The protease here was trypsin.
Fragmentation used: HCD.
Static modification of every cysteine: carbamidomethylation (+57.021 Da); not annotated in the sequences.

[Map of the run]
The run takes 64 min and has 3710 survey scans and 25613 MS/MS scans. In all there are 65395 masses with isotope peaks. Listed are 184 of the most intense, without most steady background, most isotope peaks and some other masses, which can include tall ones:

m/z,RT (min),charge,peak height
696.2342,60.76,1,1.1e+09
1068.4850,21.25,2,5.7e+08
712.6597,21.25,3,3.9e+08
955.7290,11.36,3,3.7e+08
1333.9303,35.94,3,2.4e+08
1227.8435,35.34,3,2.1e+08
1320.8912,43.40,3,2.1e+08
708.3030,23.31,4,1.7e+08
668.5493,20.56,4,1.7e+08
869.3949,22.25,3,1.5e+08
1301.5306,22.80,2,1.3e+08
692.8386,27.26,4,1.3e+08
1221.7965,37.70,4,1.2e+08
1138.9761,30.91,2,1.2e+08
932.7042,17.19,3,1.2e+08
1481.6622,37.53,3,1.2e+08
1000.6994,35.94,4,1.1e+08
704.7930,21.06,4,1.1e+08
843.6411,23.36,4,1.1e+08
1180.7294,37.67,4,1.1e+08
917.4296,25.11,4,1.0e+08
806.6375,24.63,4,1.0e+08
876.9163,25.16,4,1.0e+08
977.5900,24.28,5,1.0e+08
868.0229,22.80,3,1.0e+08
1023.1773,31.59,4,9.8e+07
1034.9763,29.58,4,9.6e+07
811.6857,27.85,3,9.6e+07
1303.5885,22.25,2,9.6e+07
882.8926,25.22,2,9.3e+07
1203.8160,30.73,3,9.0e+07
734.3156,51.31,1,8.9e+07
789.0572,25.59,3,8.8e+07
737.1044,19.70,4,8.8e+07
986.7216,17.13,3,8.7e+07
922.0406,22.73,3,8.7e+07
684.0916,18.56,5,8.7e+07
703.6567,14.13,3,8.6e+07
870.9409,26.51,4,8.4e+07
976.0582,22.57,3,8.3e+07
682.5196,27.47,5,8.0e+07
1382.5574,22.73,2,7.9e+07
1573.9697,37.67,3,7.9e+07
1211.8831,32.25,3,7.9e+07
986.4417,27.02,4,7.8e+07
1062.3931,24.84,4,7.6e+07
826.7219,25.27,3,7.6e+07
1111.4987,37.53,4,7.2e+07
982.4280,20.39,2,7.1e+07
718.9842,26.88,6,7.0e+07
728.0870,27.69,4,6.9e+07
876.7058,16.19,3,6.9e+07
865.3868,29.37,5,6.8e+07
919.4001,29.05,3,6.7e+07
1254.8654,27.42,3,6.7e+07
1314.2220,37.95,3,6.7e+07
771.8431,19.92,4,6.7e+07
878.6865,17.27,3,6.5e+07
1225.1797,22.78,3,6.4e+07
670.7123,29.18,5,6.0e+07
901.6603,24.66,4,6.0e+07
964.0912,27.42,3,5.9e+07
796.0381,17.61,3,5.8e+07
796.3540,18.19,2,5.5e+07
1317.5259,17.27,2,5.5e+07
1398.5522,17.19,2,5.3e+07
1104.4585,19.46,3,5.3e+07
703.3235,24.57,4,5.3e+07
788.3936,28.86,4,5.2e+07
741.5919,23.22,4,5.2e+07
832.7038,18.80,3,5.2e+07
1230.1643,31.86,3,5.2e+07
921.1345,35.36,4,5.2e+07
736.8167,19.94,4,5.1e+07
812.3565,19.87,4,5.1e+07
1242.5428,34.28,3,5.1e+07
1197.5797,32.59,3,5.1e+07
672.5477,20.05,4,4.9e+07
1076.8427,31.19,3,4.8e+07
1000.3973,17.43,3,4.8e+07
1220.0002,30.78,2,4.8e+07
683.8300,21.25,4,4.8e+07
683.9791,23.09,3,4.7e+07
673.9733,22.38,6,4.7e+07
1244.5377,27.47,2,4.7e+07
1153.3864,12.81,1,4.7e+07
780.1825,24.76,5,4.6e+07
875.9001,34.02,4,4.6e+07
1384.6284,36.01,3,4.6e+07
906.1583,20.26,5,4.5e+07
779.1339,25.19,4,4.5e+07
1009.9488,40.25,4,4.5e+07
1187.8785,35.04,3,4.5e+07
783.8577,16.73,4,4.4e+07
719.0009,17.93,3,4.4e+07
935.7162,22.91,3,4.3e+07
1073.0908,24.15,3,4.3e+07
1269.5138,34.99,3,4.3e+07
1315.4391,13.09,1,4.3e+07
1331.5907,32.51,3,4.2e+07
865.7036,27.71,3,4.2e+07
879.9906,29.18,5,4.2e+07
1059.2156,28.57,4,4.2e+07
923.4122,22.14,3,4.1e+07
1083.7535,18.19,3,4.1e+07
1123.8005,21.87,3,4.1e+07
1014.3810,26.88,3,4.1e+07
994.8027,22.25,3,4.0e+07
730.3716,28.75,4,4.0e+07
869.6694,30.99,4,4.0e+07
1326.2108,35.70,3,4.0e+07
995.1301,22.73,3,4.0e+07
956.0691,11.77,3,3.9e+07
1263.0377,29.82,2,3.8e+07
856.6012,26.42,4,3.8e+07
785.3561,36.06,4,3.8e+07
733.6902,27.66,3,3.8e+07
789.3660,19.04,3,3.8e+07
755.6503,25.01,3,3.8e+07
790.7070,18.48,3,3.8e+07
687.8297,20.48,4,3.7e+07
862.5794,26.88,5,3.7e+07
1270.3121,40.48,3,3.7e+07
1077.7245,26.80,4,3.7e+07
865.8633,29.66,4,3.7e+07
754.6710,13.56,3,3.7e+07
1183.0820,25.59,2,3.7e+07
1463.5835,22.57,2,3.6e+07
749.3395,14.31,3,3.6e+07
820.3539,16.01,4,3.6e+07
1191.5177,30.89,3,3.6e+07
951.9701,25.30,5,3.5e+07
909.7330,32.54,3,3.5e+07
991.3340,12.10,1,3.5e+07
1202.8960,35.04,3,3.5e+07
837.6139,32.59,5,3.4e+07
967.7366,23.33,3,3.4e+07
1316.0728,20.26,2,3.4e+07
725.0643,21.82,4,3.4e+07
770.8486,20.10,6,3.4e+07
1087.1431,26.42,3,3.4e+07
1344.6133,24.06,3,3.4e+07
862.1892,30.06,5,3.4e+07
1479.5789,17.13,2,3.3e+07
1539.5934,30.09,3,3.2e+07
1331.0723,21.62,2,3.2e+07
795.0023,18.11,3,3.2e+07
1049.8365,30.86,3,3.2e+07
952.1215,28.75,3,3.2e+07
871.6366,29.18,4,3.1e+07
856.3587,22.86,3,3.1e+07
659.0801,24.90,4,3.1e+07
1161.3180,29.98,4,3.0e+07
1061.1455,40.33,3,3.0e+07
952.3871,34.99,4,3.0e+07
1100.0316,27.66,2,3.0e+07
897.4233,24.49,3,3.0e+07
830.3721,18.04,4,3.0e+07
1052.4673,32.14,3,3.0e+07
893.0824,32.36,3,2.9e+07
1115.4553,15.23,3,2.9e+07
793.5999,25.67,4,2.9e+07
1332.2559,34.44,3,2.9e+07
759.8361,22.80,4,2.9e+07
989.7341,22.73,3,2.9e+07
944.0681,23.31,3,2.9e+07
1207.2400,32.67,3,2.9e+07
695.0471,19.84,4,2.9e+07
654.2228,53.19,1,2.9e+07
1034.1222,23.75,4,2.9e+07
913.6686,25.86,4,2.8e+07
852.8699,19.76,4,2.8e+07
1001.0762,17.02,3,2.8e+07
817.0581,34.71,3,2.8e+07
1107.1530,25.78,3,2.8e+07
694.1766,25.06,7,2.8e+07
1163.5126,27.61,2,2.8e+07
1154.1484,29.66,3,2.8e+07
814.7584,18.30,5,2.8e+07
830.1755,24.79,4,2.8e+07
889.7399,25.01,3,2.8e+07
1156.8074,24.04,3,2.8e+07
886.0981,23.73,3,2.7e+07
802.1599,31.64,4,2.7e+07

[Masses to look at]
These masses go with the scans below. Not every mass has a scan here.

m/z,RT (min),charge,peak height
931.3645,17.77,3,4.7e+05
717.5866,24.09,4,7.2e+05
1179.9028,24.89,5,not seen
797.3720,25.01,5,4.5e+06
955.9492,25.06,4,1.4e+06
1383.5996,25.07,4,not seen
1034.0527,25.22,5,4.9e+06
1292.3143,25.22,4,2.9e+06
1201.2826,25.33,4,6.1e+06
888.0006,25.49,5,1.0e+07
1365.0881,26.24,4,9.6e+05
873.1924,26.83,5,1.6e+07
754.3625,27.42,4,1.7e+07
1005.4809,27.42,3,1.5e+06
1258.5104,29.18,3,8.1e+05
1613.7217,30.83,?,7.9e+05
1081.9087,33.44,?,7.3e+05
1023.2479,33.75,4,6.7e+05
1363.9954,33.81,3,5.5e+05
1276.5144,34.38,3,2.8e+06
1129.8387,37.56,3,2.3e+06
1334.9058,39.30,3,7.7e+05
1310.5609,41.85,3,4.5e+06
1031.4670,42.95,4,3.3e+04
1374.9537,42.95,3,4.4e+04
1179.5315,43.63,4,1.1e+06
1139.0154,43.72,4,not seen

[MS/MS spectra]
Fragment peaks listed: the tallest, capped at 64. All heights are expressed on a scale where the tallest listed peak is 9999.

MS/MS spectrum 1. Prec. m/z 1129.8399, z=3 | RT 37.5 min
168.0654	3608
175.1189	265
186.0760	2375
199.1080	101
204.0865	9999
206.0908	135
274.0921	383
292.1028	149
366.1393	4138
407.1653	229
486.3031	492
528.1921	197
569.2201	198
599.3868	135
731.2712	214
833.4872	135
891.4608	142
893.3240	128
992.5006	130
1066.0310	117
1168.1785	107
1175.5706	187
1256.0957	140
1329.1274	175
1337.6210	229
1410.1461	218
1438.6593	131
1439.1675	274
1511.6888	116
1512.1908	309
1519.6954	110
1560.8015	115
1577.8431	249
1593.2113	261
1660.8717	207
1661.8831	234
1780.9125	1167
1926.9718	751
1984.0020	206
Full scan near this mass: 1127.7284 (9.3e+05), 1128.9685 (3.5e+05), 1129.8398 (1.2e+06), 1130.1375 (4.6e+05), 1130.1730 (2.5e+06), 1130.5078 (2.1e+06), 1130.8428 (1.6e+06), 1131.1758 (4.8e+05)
Best hit: MIENGSLSFLPTLR, glycosylated (about 1810 Da of glycan, composition uncertain)
Estimated confidence: high
Identified fragments:
mz,ion
168.0654,ox HexNAc-2H2O
175.1189,y1
186.0760,ox HexNAc-H2O
199.1080,PT internal
204.0865,ox HexNAc
366.1393,ox HexHexNAc
486.3031,y4
528.1921,ox Hex2HexNAc
599.3868,y5
833.4872,y7
992.5006,Y2²⁺
1577.8431,Y0
1780.9125,Y1
1926.9718,Y1+Fuc
1984.0020,Y2

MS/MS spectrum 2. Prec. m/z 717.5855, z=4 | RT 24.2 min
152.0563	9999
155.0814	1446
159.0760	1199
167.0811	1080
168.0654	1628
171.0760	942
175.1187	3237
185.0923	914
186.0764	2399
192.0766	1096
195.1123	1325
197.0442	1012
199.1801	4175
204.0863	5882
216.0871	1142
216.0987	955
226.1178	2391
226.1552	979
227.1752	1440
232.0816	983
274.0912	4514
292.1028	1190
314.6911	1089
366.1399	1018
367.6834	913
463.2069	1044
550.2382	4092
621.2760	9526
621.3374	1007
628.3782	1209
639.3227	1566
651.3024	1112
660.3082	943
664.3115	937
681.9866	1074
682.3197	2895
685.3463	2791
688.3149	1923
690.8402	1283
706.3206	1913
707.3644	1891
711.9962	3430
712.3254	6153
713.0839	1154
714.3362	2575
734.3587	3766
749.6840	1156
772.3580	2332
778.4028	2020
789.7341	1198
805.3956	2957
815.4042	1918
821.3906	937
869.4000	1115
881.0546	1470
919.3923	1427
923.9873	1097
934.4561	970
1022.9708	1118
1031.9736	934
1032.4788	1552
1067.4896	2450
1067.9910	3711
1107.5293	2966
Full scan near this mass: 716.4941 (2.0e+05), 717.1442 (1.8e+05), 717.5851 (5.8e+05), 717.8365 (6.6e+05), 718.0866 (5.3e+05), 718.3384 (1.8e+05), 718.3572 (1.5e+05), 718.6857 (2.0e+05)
Best hit: IIGNNGQIHYDHQNDGASQALASCQR
Estimated confidence: high
Identified fragments:
mz,ion
175.1187,y1
199.1801,a2
216.0987,GAS internal
227.1752,b2
367.6834,y6²⁺
463.2069,y3
550.2382,y4
621.2760,y5
688.3149,b19³⁺
711.9962,b20³⁺
712.3254,b20³⁺ iso1
713.0839,parent-H2O⁴⁺
734.3587,y6
749.6840,b21³⁺
805.3956,y7
881.0546,y24³⁺
1022.9708,b19-H2O²⁺
1031.9736,b19²⁺
1032.4788,b19²⁺ iso1
1067.4896,b20²⁺
1067.9910,b20²⁺ iso1

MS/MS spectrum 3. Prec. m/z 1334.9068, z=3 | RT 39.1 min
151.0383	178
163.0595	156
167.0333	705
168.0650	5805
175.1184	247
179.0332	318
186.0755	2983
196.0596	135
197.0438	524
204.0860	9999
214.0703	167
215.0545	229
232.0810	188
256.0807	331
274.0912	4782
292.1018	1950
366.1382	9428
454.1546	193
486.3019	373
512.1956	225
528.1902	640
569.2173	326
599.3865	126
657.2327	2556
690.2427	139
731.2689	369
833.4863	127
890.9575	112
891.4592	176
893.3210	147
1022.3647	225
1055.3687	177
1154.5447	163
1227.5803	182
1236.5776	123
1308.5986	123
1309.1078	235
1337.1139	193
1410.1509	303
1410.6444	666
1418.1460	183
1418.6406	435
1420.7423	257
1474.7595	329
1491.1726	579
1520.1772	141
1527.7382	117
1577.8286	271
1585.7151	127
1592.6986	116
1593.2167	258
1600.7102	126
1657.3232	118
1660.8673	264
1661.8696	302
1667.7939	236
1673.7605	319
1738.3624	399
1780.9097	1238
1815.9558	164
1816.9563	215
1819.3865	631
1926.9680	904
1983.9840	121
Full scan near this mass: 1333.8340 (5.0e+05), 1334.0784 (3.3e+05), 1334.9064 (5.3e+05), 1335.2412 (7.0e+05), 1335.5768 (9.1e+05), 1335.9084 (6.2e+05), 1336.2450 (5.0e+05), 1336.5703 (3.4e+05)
Best hit: MIEN[Glycan:HexNAc5Hex6Fuc1NeuAc1]GSLSFLPTLR
Estimated confidence: high
Identified fragments:
mz,ion
168.0650,ox HexNAc-2H2O
175.1184,y1
186.0755,ox HexNAc-H2O
204.0860,ox HexNAc
274.0912,ox NeuAc-H2O
292.1018,ox NeuAc
366.1382,ox HexHexNAc
486.3019,y4
512.1956,ox HexHexNAcFuc
528.1902,ox Hex2HexNAc
599.3865,y5
657.2327,ox HexHexNAcNeuAc
833.4863,y7
890.9575,Y1²⁺
891.4592,Y1²⁺ iso1
1154.5447,Y4²⁺
1577.8286,Y0
1780.9097,Y1
1926.9680,Y1+Fuc
1983.9840,Y2

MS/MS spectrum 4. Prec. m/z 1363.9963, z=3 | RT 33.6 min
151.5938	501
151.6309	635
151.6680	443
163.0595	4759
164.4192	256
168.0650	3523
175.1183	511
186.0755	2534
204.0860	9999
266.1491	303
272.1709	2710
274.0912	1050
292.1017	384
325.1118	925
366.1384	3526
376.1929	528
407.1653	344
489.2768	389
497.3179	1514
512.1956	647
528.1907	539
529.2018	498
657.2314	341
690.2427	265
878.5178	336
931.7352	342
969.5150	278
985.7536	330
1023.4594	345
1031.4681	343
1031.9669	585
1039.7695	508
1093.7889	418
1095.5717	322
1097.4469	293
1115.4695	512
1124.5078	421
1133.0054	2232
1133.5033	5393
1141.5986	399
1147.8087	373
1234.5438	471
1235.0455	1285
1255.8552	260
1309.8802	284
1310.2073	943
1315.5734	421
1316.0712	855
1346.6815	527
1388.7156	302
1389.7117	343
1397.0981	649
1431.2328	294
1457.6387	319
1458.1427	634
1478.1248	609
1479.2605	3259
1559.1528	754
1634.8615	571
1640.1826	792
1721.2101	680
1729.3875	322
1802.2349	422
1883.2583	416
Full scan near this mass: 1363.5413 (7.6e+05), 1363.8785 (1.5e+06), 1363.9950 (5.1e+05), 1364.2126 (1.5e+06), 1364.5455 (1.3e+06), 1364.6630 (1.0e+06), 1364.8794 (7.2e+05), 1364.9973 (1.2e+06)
Best hit: GVDSDCPSTTLPPAPATSPSISTSEPVTELGCPNAVPPRK
Estimated confidence: low
Identified fragments:
mz,ion
497.3179,y4
878.5178,y8
1095.5717,y10
1115.4695,b11-H2O
1346.6815,y26²⁺
1479.2605,y29²⁺
1634.8615,y15

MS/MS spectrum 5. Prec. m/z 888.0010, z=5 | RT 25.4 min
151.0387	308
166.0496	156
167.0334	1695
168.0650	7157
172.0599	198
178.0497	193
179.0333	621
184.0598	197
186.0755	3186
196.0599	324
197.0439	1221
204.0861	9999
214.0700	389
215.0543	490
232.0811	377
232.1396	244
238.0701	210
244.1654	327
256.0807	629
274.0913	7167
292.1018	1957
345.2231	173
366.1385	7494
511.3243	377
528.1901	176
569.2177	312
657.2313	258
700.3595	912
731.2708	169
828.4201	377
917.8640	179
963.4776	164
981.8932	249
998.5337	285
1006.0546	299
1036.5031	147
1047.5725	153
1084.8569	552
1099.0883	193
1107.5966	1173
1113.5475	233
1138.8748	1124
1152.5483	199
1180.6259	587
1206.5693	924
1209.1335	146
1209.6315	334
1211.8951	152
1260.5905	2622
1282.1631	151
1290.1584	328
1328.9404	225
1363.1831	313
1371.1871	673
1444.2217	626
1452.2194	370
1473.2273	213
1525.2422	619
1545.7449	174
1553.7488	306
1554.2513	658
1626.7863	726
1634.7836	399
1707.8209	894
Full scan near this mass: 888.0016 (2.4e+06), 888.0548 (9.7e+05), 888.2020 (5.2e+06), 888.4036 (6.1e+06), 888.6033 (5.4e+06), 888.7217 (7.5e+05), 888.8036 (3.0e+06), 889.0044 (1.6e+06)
Best hit: no peptide assigned

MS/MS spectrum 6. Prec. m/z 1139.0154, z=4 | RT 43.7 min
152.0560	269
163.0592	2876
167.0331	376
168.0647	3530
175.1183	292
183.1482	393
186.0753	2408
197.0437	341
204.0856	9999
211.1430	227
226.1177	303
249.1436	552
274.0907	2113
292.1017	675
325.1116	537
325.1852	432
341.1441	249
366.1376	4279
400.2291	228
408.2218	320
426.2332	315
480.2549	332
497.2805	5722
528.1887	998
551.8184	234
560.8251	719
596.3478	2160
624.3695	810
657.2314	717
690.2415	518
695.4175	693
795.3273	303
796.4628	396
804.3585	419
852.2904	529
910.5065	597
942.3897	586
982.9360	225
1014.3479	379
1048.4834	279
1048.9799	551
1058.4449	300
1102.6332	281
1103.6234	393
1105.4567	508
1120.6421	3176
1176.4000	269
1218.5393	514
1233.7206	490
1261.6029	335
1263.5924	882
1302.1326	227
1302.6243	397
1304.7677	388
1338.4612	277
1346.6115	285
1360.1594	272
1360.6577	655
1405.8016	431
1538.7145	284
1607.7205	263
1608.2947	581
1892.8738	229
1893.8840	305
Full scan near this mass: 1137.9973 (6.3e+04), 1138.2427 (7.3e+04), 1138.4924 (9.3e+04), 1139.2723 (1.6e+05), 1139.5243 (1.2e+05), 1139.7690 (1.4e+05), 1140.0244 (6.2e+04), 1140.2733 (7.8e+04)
Best hit: no reliable match

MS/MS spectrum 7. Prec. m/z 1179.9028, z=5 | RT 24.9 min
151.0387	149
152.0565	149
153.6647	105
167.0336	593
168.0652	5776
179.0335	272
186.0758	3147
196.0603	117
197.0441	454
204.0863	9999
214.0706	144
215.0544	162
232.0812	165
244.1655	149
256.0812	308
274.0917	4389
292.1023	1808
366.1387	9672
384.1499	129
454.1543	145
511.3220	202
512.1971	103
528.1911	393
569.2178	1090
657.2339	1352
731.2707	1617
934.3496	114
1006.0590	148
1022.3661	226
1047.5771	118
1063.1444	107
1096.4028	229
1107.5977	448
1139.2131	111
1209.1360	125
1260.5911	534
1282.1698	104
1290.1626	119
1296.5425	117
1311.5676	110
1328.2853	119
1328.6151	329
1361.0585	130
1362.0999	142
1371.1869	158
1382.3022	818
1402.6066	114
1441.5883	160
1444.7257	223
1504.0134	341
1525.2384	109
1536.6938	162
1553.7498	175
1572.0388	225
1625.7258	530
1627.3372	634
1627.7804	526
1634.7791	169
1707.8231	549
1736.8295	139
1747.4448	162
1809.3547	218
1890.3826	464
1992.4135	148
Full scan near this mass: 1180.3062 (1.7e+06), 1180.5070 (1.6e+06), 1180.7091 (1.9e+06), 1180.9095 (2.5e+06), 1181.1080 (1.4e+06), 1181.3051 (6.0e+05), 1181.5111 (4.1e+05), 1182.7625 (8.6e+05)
Best hit: no confident match

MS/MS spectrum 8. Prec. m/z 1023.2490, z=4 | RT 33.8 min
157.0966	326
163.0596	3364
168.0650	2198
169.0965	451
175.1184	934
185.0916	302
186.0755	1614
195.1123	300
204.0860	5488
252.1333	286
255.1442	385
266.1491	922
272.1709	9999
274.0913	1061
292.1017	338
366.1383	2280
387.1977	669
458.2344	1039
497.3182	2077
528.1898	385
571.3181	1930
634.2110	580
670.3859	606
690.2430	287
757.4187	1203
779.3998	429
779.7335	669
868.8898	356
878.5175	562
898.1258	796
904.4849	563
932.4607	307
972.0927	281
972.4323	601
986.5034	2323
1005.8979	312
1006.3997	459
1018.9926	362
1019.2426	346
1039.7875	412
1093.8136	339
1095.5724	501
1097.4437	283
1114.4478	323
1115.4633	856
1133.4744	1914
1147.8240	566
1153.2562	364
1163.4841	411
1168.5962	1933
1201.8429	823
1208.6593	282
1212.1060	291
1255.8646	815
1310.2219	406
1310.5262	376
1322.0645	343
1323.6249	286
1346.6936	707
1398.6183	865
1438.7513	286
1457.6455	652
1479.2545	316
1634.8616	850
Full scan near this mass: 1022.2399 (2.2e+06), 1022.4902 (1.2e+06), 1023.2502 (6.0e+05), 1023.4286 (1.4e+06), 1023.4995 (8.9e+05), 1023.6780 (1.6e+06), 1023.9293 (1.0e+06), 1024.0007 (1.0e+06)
Best hit: GVDSDCPSTTLPPAPATSPSISTSEPVTELGCPNAVPPRK
Estimated confidence: high
Identified fragments:
mz,ion
157.0966,b2
266.1491,PPA internal
497.3182,y4
634.2110,b6
779.3998,y22³⁺
779.7335,y22³⁺ iso1
878.5175,y8
898.1258,y26³⁺
986.5034,y29³⁺
1018.9926,parent-NH3⁴⁺
1019.2426,parent-NH3⁴⁺ iso1
1095.5724,y10
1115.4633,b11-H2O
1133.4744,b11
1168.5962,y22²⁺
1208.6593,y11
1212.1060,y23²⁺
1398.6183,b14
1438.7513,y13
1479.2545,y29²⁺
1634.8616,y15

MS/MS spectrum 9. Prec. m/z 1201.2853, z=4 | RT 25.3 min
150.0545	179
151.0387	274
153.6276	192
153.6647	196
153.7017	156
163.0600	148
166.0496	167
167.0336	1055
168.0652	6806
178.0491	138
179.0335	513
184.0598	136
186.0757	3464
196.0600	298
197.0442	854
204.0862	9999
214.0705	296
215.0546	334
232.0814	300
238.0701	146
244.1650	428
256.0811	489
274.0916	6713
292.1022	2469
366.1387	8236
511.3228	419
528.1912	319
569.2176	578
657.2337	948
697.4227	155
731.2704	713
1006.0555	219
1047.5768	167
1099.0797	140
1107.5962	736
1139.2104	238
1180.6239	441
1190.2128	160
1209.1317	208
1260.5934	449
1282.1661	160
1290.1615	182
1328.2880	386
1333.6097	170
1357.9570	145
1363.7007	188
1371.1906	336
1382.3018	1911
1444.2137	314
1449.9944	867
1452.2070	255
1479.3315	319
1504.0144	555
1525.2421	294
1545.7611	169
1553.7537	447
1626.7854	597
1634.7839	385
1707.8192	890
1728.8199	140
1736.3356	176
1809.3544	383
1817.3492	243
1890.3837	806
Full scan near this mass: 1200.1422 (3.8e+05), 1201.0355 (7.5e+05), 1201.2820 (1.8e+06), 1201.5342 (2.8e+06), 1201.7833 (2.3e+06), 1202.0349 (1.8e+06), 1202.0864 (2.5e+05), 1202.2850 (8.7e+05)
Best hit: unidentified

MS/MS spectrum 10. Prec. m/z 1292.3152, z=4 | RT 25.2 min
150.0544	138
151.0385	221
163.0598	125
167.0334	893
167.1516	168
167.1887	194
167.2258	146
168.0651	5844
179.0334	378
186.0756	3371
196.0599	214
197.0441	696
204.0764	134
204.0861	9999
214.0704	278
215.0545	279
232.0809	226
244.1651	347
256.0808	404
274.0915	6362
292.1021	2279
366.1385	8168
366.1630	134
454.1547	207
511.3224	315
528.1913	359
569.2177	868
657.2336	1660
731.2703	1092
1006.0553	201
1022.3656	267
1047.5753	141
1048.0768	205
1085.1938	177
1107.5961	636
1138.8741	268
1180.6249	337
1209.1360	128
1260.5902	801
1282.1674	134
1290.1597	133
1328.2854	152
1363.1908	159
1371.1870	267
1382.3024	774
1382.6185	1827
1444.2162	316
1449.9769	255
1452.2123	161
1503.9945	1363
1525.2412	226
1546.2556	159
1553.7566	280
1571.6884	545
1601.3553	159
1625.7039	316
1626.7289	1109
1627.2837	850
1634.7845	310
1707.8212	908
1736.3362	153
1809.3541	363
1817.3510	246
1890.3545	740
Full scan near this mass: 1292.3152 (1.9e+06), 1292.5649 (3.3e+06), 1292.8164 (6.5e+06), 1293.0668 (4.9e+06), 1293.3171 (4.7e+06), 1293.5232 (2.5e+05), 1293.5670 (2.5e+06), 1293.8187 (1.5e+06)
Best hit: unassigned

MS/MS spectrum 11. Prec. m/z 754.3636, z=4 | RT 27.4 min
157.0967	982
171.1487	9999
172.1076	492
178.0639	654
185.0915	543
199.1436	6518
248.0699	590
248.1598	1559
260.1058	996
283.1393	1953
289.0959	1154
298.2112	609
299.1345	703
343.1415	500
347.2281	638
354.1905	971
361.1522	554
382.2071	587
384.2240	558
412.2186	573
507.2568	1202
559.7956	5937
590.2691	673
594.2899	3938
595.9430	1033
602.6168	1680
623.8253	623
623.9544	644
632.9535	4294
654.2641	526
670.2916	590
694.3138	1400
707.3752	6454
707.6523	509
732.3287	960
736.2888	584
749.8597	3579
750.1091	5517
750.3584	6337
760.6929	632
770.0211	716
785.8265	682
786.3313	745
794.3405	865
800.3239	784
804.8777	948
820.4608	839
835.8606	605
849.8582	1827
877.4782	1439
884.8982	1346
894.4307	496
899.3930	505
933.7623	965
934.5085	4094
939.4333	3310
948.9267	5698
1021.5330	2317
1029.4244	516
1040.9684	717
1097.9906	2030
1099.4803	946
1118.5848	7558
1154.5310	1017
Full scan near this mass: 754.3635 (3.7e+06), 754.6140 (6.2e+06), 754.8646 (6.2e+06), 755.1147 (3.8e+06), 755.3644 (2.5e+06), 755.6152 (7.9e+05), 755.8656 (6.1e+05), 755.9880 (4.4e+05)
Best hit: VVVCQEHSCKPGQVCQPSGGILSCVTK
Estimated confidence: very high
Identified fragments:
mz,ion
157.0967,PS-CO internal
171.1487,a2
185.0915,PS internal
199.1436,b2
248.0699,SC internal
248.1598,y2
260.1058,VC internal
283.1393,PGQ internal
289.0959,CQ internal
298.2112,b3
299.1345,PSGG internal
343.1415,LSC-H2O internal
347.2281,y3
354.1905,y6²⁺
361.1522,LSC internal
382.2071,PGQV internal
412.2186,PSGGI internal
507.2568,y4
559.7956,y11²⁺
590.2691,b15³⁺
594.2899,y5
623.8253,y12²⁺
632.9535,b16³⁺
670.2916,PGQVCQ internal
694.3138,b18³⁺
707.3752,y6
732.3287,b20³⁺
749.8597,parent-H2O⁴⁺
750.1091,parent-NH3⁴⁺
750.3584,parent-NH3⁴⁺ iso1
770.0211,b21³⁺
804.8777,b14²⁺
820.4608,y7
877.4782,y8
884.8982,b15²⁺
934.5085,y9
939.4333,b8
948.9267,b16²⁺
1021.5330,y10
1040.9684,b18²⁺
1097.9906,b20²⁺
1118.5848,y11
1154.5310,b21²⁺

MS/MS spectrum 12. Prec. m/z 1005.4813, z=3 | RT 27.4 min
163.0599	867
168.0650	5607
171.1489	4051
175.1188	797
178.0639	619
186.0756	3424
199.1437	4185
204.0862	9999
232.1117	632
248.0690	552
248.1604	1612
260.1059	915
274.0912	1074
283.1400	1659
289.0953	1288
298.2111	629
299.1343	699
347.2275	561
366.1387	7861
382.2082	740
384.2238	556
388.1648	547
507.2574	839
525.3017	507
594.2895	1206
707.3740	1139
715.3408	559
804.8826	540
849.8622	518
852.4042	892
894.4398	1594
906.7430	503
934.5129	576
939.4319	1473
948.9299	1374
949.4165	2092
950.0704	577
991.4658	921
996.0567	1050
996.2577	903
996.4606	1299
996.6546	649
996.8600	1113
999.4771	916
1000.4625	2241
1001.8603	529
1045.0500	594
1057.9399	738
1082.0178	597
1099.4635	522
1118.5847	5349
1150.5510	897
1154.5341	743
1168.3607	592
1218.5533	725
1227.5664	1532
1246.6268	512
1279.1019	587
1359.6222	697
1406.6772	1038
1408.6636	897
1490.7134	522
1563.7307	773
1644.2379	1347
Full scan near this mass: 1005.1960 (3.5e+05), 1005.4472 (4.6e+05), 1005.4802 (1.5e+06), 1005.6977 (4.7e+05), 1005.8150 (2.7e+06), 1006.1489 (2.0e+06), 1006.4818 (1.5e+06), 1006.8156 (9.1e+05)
Same neutral mass as scan 11, at another charge and at about the same time. The peaks in common include that scan's b21²⁺, y2, y3, y4, y5, y6, y9 and y11.
Best hit: VVVCQEHSCKPGQVCQPSGGILSCVTK
Estimated confidence: very high
Identified fragments:
mz,ion
171.1489,a2
199.1437,b2
248.1604,y2
283.1400,PGQ internal
298.2111,b3
299.1343,PSGG internal
347.2275,y3
382.2082,PGQV internal
388.1648,VCQ internal
507.2574,y4
525.3017,PSGGIL internal
594.2895,y5
707.3740,y6
715.3408,b6
804.8826,b14²⁺
852.4042,b7
894.4398,y17²⁺
934.5129,y9
939.4319,b8
948.9299,b16²⁺
999.4771,parent-H2O³⁺
1082.0178,y20²⁺
1099.4635,b9
1118.5847,y11
1150.5510,y21²⁺
1154.5341,b21²⁺
1227.5664,b10
1246.6268,y12
1279.1019,y23²⁺
1406.6772,y13
1408.6636,y25²⁺

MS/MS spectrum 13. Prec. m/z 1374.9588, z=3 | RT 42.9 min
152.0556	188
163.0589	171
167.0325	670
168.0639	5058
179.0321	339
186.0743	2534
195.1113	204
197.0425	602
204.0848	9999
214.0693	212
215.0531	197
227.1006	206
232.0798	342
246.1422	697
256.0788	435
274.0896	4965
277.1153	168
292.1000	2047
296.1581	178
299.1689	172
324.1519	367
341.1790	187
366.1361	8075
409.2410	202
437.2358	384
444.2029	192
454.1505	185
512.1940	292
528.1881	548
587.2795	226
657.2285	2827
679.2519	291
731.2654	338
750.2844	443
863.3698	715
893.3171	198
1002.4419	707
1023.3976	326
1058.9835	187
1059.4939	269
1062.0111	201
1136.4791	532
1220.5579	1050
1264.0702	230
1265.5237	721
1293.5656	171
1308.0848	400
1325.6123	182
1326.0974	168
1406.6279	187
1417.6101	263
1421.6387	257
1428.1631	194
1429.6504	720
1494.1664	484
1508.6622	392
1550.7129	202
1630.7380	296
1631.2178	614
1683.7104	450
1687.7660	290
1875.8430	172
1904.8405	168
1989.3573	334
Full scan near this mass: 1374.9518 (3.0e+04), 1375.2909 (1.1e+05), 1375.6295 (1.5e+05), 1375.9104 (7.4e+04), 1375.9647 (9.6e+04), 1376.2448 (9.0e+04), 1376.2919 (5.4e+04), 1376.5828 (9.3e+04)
Best hit: ADDTFEALCIEPFSSPPELPDVM[Oxidation]KPQDSGSSANEQAVQ
Estimated confidence: high
Identified fragments:
mz,ion
246.1422,y2
299.1689,y3-H2O
679.2519,b6
750.2844,b7
863.3698,b8
1002.4419,y19²⁺
1023.3976,b9
1058.9835,y20²⁺
1059.4939,y20²⁺ iso1
1136.4791,b10
1220.5579,y23²⁺
1264.0702,y24²⁺
1265.5237,b11
1417.6101,y14
1429.6504,y27²⁺
1494.1664,y28²⁺
1550.7129,y29²⁺
1630.7380,y30²⁺
1683.7104,b15

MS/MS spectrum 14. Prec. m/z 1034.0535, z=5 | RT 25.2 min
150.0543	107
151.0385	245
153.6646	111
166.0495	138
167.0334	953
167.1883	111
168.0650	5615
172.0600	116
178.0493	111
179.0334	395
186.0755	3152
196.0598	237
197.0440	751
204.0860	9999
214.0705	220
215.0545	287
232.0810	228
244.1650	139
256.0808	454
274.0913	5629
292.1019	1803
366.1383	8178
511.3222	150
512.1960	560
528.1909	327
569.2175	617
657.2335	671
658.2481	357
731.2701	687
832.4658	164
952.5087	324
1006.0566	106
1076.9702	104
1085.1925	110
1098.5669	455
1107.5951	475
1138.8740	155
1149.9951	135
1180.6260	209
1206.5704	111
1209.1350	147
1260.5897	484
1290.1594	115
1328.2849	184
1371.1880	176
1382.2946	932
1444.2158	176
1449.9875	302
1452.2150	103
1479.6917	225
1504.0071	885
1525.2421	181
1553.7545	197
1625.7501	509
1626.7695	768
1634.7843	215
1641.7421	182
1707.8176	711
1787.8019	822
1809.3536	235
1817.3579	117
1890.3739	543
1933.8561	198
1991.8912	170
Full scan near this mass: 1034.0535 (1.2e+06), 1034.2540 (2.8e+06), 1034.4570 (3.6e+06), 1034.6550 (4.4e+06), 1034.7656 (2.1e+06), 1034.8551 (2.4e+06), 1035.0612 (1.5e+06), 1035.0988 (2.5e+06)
Best hit: unknown

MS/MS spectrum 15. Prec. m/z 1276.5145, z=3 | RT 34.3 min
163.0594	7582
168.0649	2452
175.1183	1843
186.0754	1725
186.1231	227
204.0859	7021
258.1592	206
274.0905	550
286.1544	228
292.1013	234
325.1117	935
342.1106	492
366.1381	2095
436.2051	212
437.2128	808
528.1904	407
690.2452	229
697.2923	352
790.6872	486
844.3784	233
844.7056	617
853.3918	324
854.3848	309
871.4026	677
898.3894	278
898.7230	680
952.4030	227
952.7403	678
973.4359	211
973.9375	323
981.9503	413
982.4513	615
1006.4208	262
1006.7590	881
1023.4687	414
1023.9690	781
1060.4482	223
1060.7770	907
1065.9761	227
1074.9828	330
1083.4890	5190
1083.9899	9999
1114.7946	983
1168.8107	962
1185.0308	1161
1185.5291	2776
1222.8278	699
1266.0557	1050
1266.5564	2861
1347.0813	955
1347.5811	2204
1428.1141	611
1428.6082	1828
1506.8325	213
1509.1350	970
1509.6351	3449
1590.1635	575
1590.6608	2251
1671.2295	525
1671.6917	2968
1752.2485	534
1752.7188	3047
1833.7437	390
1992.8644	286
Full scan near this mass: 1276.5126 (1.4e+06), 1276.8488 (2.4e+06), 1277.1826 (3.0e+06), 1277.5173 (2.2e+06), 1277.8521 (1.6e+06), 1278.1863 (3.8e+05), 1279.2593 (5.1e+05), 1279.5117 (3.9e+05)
Best hit: VWNSTFIEDYRDFDR, glycosylated (about 1865 Da of glycan, composition uncertain)
Estimated confidence: high
Identified fragments:
mz,ion
168.0649,ox HexNAc-2H2O
175.1183,y1
186.0754,ox HexNAc-H2O
204.0859,ox HexNAc
258.1592,a2
286.1544,b2
366.1381,ox HexHexNAc
436.2051,y6²⁺
437.2128,y3
528.1904,ox Hex2HexNAc
844.3784,Y3³⁺
844.7056,Y3³⁺ iso1
853.3918,y6-H2O
871.4026,y6
898.3894,Y4³⁺
898.7230,Y4³⁺ iso1
952.4030,Y5³⁺
952.7403,Y5³⁺ iso1
981.9503,Y0²⁺
982.4513,Y0²⁺ iso1
1083.4890,Y1²⁺
1083.9899,Y1²⁺ iso1
1185.0308,Y2²⁺
1185.5291,Y2²⁺ iso1
1266.0557,Y3²⁺
1266.5564,Y3²⁺ iso1
1347.0813,Y4²⁺
1347.5811,Y4²⁺ iso1
1428.1141,Y5²⁺
1428.6082,Y5²⁺ iso1

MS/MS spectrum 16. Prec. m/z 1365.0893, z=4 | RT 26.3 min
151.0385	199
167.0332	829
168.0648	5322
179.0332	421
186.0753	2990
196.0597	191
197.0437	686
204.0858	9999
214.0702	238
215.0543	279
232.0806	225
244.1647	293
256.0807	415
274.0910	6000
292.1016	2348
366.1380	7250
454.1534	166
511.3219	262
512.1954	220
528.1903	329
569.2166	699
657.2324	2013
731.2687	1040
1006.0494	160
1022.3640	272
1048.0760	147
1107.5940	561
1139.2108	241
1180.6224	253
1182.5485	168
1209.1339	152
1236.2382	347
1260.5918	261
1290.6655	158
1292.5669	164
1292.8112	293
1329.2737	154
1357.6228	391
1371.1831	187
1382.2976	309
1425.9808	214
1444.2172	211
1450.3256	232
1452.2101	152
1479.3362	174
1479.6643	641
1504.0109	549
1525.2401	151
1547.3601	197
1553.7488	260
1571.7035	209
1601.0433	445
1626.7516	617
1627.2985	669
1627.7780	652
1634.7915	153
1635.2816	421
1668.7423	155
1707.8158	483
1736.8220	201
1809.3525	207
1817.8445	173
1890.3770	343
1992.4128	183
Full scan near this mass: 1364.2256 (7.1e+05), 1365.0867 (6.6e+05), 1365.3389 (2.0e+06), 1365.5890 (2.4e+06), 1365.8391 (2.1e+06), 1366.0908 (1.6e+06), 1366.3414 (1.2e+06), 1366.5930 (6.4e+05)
Best hit: unassigned

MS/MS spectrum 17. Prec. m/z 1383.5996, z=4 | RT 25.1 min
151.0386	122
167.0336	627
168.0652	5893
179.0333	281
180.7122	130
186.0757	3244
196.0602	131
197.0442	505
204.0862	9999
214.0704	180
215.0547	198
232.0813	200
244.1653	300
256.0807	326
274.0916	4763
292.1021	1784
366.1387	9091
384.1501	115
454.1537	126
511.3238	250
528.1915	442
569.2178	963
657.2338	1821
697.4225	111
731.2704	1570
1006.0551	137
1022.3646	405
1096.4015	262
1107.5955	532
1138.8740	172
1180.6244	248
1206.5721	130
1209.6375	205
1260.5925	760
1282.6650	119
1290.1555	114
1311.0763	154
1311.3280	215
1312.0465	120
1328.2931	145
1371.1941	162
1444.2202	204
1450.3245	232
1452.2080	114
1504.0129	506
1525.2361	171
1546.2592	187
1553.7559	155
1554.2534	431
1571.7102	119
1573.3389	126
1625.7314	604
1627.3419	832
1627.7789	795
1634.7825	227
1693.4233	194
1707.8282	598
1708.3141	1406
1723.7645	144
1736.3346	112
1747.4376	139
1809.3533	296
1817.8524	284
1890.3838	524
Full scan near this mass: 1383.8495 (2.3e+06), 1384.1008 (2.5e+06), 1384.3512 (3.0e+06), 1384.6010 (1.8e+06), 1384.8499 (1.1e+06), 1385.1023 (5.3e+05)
Best hit: none found

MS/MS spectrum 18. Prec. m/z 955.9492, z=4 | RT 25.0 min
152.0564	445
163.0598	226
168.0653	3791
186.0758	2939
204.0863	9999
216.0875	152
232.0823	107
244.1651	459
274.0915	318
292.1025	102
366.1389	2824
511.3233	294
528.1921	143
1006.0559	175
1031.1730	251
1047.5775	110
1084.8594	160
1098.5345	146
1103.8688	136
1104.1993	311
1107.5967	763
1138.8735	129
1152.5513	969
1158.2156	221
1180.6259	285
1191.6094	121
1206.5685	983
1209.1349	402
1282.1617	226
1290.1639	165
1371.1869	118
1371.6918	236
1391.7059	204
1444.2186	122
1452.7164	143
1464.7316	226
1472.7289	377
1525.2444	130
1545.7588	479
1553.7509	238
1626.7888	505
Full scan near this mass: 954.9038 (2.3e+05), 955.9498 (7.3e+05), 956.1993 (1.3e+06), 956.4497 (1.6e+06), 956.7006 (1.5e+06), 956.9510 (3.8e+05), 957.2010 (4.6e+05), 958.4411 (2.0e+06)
Best hit: unknown

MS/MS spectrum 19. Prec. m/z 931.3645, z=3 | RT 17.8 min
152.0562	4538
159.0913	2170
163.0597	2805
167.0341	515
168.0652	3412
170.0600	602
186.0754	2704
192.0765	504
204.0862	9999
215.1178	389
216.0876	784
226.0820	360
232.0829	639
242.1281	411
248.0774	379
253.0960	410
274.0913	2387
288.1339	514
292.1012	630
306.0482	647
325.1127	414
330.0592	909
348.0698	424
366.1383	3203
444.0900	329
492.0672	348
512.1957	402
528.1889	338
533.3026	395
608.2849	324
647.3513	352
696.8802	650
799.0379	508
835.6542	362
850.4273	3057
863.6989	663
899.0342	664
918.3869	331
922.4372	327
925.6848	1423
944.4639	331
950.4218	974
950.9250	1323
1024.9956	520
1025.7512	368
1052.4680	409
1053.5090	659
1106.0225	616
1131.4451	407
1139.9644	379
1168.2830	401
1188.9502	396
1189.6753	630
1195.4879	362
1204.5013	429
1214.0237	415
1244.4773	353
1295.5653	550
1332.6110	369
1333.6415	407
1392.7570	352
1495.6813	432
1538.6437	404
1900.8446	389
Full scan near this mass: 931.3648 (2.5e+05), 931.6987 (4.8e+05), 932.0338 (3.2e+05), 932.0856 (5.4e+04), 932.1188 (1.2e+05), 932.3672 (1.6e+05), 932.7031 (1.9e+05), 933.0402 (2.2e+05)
Best hit: WTQDSDENEQEQQS[Phospho]DTEEGSNKK
Estimated confidence: very low
Could also be: WTQDSDENEQEQQSDT[Phospho]EEGSNKK (very low); WTQDS[Phospho]DENEQEQQSDTEEGSNKK (very low)
Too few site-determining ions to place the modification firmly.
Identified fragments (first sequence):
mz,ion
159.0913,imm W
288.1339,b2
533.3026,y5
835.6542,y21³⁺
925.6848,parent-NH3³⁺
1131.4451,y19²⁺
1139.9644,y20-H3PO4²⁺
1188.9502,y20²⁺
1244.4773,y21-NH3²⁺
1332.6110,y12-H3PO4

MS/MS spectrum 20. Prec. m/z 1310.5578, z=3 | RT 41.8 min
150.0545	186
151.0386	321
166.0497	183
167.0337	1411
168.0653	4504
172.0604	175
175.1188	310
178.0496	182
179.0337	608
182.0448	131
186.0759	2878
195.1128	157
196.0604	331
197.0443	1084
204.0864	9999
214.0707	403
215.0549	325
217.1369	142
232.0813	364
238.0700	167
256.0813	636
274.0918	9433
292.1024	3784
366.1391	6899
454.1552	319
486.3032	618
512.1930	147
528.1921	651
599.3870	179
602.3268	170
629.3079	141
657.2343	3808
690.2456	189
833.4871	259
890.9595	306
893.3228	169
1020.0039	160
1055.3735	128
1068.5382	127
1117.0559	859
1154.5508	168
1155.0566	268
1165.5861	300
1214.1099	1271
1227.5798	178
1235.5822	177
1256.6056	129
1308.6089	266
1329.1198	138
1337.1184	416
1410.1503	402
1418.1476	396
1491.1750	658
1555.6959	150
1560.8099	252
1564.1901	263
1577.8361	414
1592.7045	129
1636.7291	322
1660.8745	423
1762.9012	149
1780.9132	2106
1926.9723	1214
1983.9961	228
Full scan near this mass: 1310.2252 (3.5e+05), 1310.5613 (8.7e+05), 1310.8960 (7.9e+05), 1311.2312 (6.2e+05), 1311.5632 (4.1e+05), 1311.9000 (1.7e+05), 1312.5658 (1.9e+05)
Best hit: MIEN[Glycan:HexNAc4Hex5Fuc1NeuAc2]GSLSFLPTLR picked at isotope +1
Estimated confidence: high
Identified fragments:
mz,ion
168.0653,ox HexNAc-2H2O
175.1188,y1
186.0759,ox HexNAc-H2O
204.0864,ox HexNAc
217.1369,a2
274.0918,ox NeuAc-H2O
292.1024,ox NeuAc
366.1391,ox HexHexNAc
486.3032,y4
512.1930,ox HexHexNAcFuc
528.1921,ox Hex2HexNAc
599.3870,y5
657.2343,ox HexHexNAcNeuAc
833.4871,y7
890.9595,Y1²⁺
1154.5508,Y4²⁺
1155.0566,Y4²⁺ iso1
1235.5822,Y5²⁺
1577.8361,Y0
1780.9132,Y1
1926.9723,Y1+Fuc
1983.9961,Y2

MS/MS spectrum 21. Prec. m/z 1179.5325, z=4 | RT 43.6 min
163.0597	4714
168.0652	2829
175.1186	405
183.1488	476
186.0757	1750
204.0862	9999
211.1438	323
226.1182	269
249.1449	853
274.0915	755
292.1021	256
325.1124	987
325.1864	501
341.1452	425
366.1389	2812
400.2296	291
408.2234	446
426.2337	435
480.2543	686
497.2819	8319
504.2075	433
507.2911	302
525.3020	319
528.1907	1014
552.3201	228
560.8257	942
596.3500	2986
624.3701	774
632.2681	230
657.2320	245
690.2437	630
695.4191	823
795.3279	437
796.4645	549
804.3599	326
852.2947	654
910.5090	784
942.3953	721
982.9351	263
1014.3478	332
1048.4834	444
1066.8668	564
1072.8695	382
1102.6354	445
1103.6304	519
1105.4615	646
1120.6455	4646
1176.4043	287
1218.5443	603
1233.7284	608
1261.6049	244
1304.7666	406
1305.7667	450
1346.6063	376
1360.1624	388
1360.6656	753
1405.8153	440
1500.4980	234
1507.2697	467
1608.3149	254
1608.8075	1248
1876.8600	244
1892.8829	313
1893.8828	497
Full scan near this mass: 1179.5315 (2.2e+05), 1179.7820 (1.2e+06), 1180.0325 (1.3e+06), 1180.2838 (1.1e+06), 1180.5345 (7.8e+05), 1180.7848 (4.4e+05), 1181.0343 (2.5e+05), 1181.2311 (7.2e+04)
Best hit: none found

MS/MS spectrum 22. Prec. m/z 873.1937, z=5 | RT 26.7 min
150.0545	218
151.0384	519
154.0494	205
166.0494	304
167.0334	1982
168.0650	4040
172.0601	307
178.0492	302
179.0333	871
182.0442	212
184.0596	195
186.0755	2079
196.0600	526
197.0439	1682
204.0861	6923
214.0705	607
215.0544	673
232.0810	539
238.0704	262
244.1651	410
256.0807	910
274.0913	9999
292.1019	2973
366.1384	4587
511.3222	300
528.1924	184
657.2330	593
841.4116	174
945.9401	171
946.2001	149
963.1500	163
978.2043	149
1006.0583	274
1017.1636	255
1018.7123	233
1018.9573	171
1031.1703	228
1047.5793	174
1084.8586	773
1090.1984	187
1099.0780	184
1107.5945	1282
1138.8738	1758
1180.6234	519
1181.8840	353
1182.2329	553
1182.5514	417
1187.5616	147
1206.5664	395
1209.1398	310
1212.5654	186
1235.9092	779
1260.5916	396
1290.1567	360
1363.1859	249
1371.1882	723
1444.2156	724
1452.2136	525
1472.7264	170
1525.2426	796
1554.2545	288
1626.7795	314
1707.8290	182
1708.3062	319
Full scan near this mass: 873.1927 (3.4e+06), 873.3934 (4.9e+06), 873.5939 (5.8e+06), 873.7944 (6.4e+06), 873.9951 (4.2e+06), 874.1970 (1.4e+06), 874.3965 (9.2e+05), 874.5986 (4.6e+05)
Best hit: no reliable match

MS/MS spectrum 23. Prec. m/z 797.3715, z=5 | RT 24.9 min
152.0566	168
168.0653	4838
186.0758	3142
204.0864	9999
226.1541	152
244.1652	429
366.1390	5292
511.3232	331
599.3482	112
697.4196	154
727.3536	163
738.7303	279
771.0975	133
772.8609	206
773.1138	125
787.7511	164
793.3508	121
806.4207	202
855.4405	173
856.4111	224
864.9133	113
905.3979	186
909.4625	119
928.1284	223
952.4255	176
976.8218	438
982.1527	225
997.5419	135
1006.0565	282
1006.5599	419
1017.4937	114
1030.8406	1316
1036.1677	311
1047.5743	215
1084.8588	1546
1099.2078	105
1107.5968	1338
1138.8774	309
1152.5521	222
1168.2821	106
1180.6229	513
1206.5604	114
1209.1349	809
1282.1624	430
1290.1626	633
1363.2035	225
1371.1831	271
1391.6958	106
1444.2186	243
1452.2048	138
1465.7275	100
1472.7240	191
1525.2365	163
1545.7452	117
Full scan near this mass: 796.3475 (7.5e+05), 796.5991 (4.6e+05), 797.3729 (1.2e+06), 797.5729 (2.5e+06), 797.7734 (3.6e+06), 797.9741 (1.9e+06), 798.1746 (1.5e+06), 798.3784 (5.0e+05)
Best hit: unidentified

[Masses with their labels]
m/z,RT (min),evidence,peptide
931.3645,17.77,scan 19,WTQDSDENEQEQQS[Phospho]DTEEGSNKK (only a guess)
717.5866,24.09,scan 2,IIGNNGQIHYDHQNDGASQALASCQR
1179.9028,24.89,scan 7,unlabelled
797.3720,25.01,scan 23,unlabelled
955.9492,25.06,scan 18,unlabelled
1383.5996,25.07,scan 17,unlabelled
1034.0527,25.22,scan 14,unlabelled
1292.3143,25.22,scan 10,unlabelled
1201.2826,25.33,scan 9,unlabelled
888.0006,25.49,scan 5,unlabelled
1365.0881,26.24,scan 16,unlabelled
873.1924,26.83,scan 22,unlabelled
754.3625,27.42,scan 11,VVVCQEHSCKPGQVCQPSGGILSCVTK
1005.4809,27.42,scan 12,VVVCQEHSCKPGQVCQPSGGILSCVTK
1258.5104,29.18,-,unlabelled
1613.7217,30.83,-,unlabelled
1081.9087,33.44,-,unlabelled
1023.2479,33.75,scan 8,GVDSDCPSTTLPPAPATSPSISTSEPVTELGCPNAVPPRK
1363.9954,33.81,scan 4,GVDSDCPSTTLPPAPATSPSISTSEPVTELGCPNAVPPRK (uncertain)
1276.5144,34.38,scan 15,"VWNSTFIEDYRDFDR with an N-glycan of about 1865 Da, composition not settled"
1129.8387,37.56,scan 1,MIENGSLSFLPTLR plus an N-glycan near 1810 Da; its composition is open
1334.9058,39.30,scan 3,MIEN[Glycan:HexNAc5Hex6Fuc1NeuAc1]GSLSFLPTLR
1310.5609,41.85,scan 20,MIEN[Glycan:HexNAc4Hex5Fuc1NeuAc2]GSLSFLPTLR picked at isotope +1
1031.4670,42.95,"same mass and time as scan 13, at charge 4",ADDTFEALCIEPFSSPPELPDVM[Oxidation]KPQDSGSSANEQAVQ
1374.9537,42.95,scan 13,ADDTFEALCIEPFSSPPELPDVM[Oxidation]KPQDSGSSANEQAVQ
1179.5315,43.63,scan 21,unlabelled
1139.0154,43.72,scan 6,unlabelled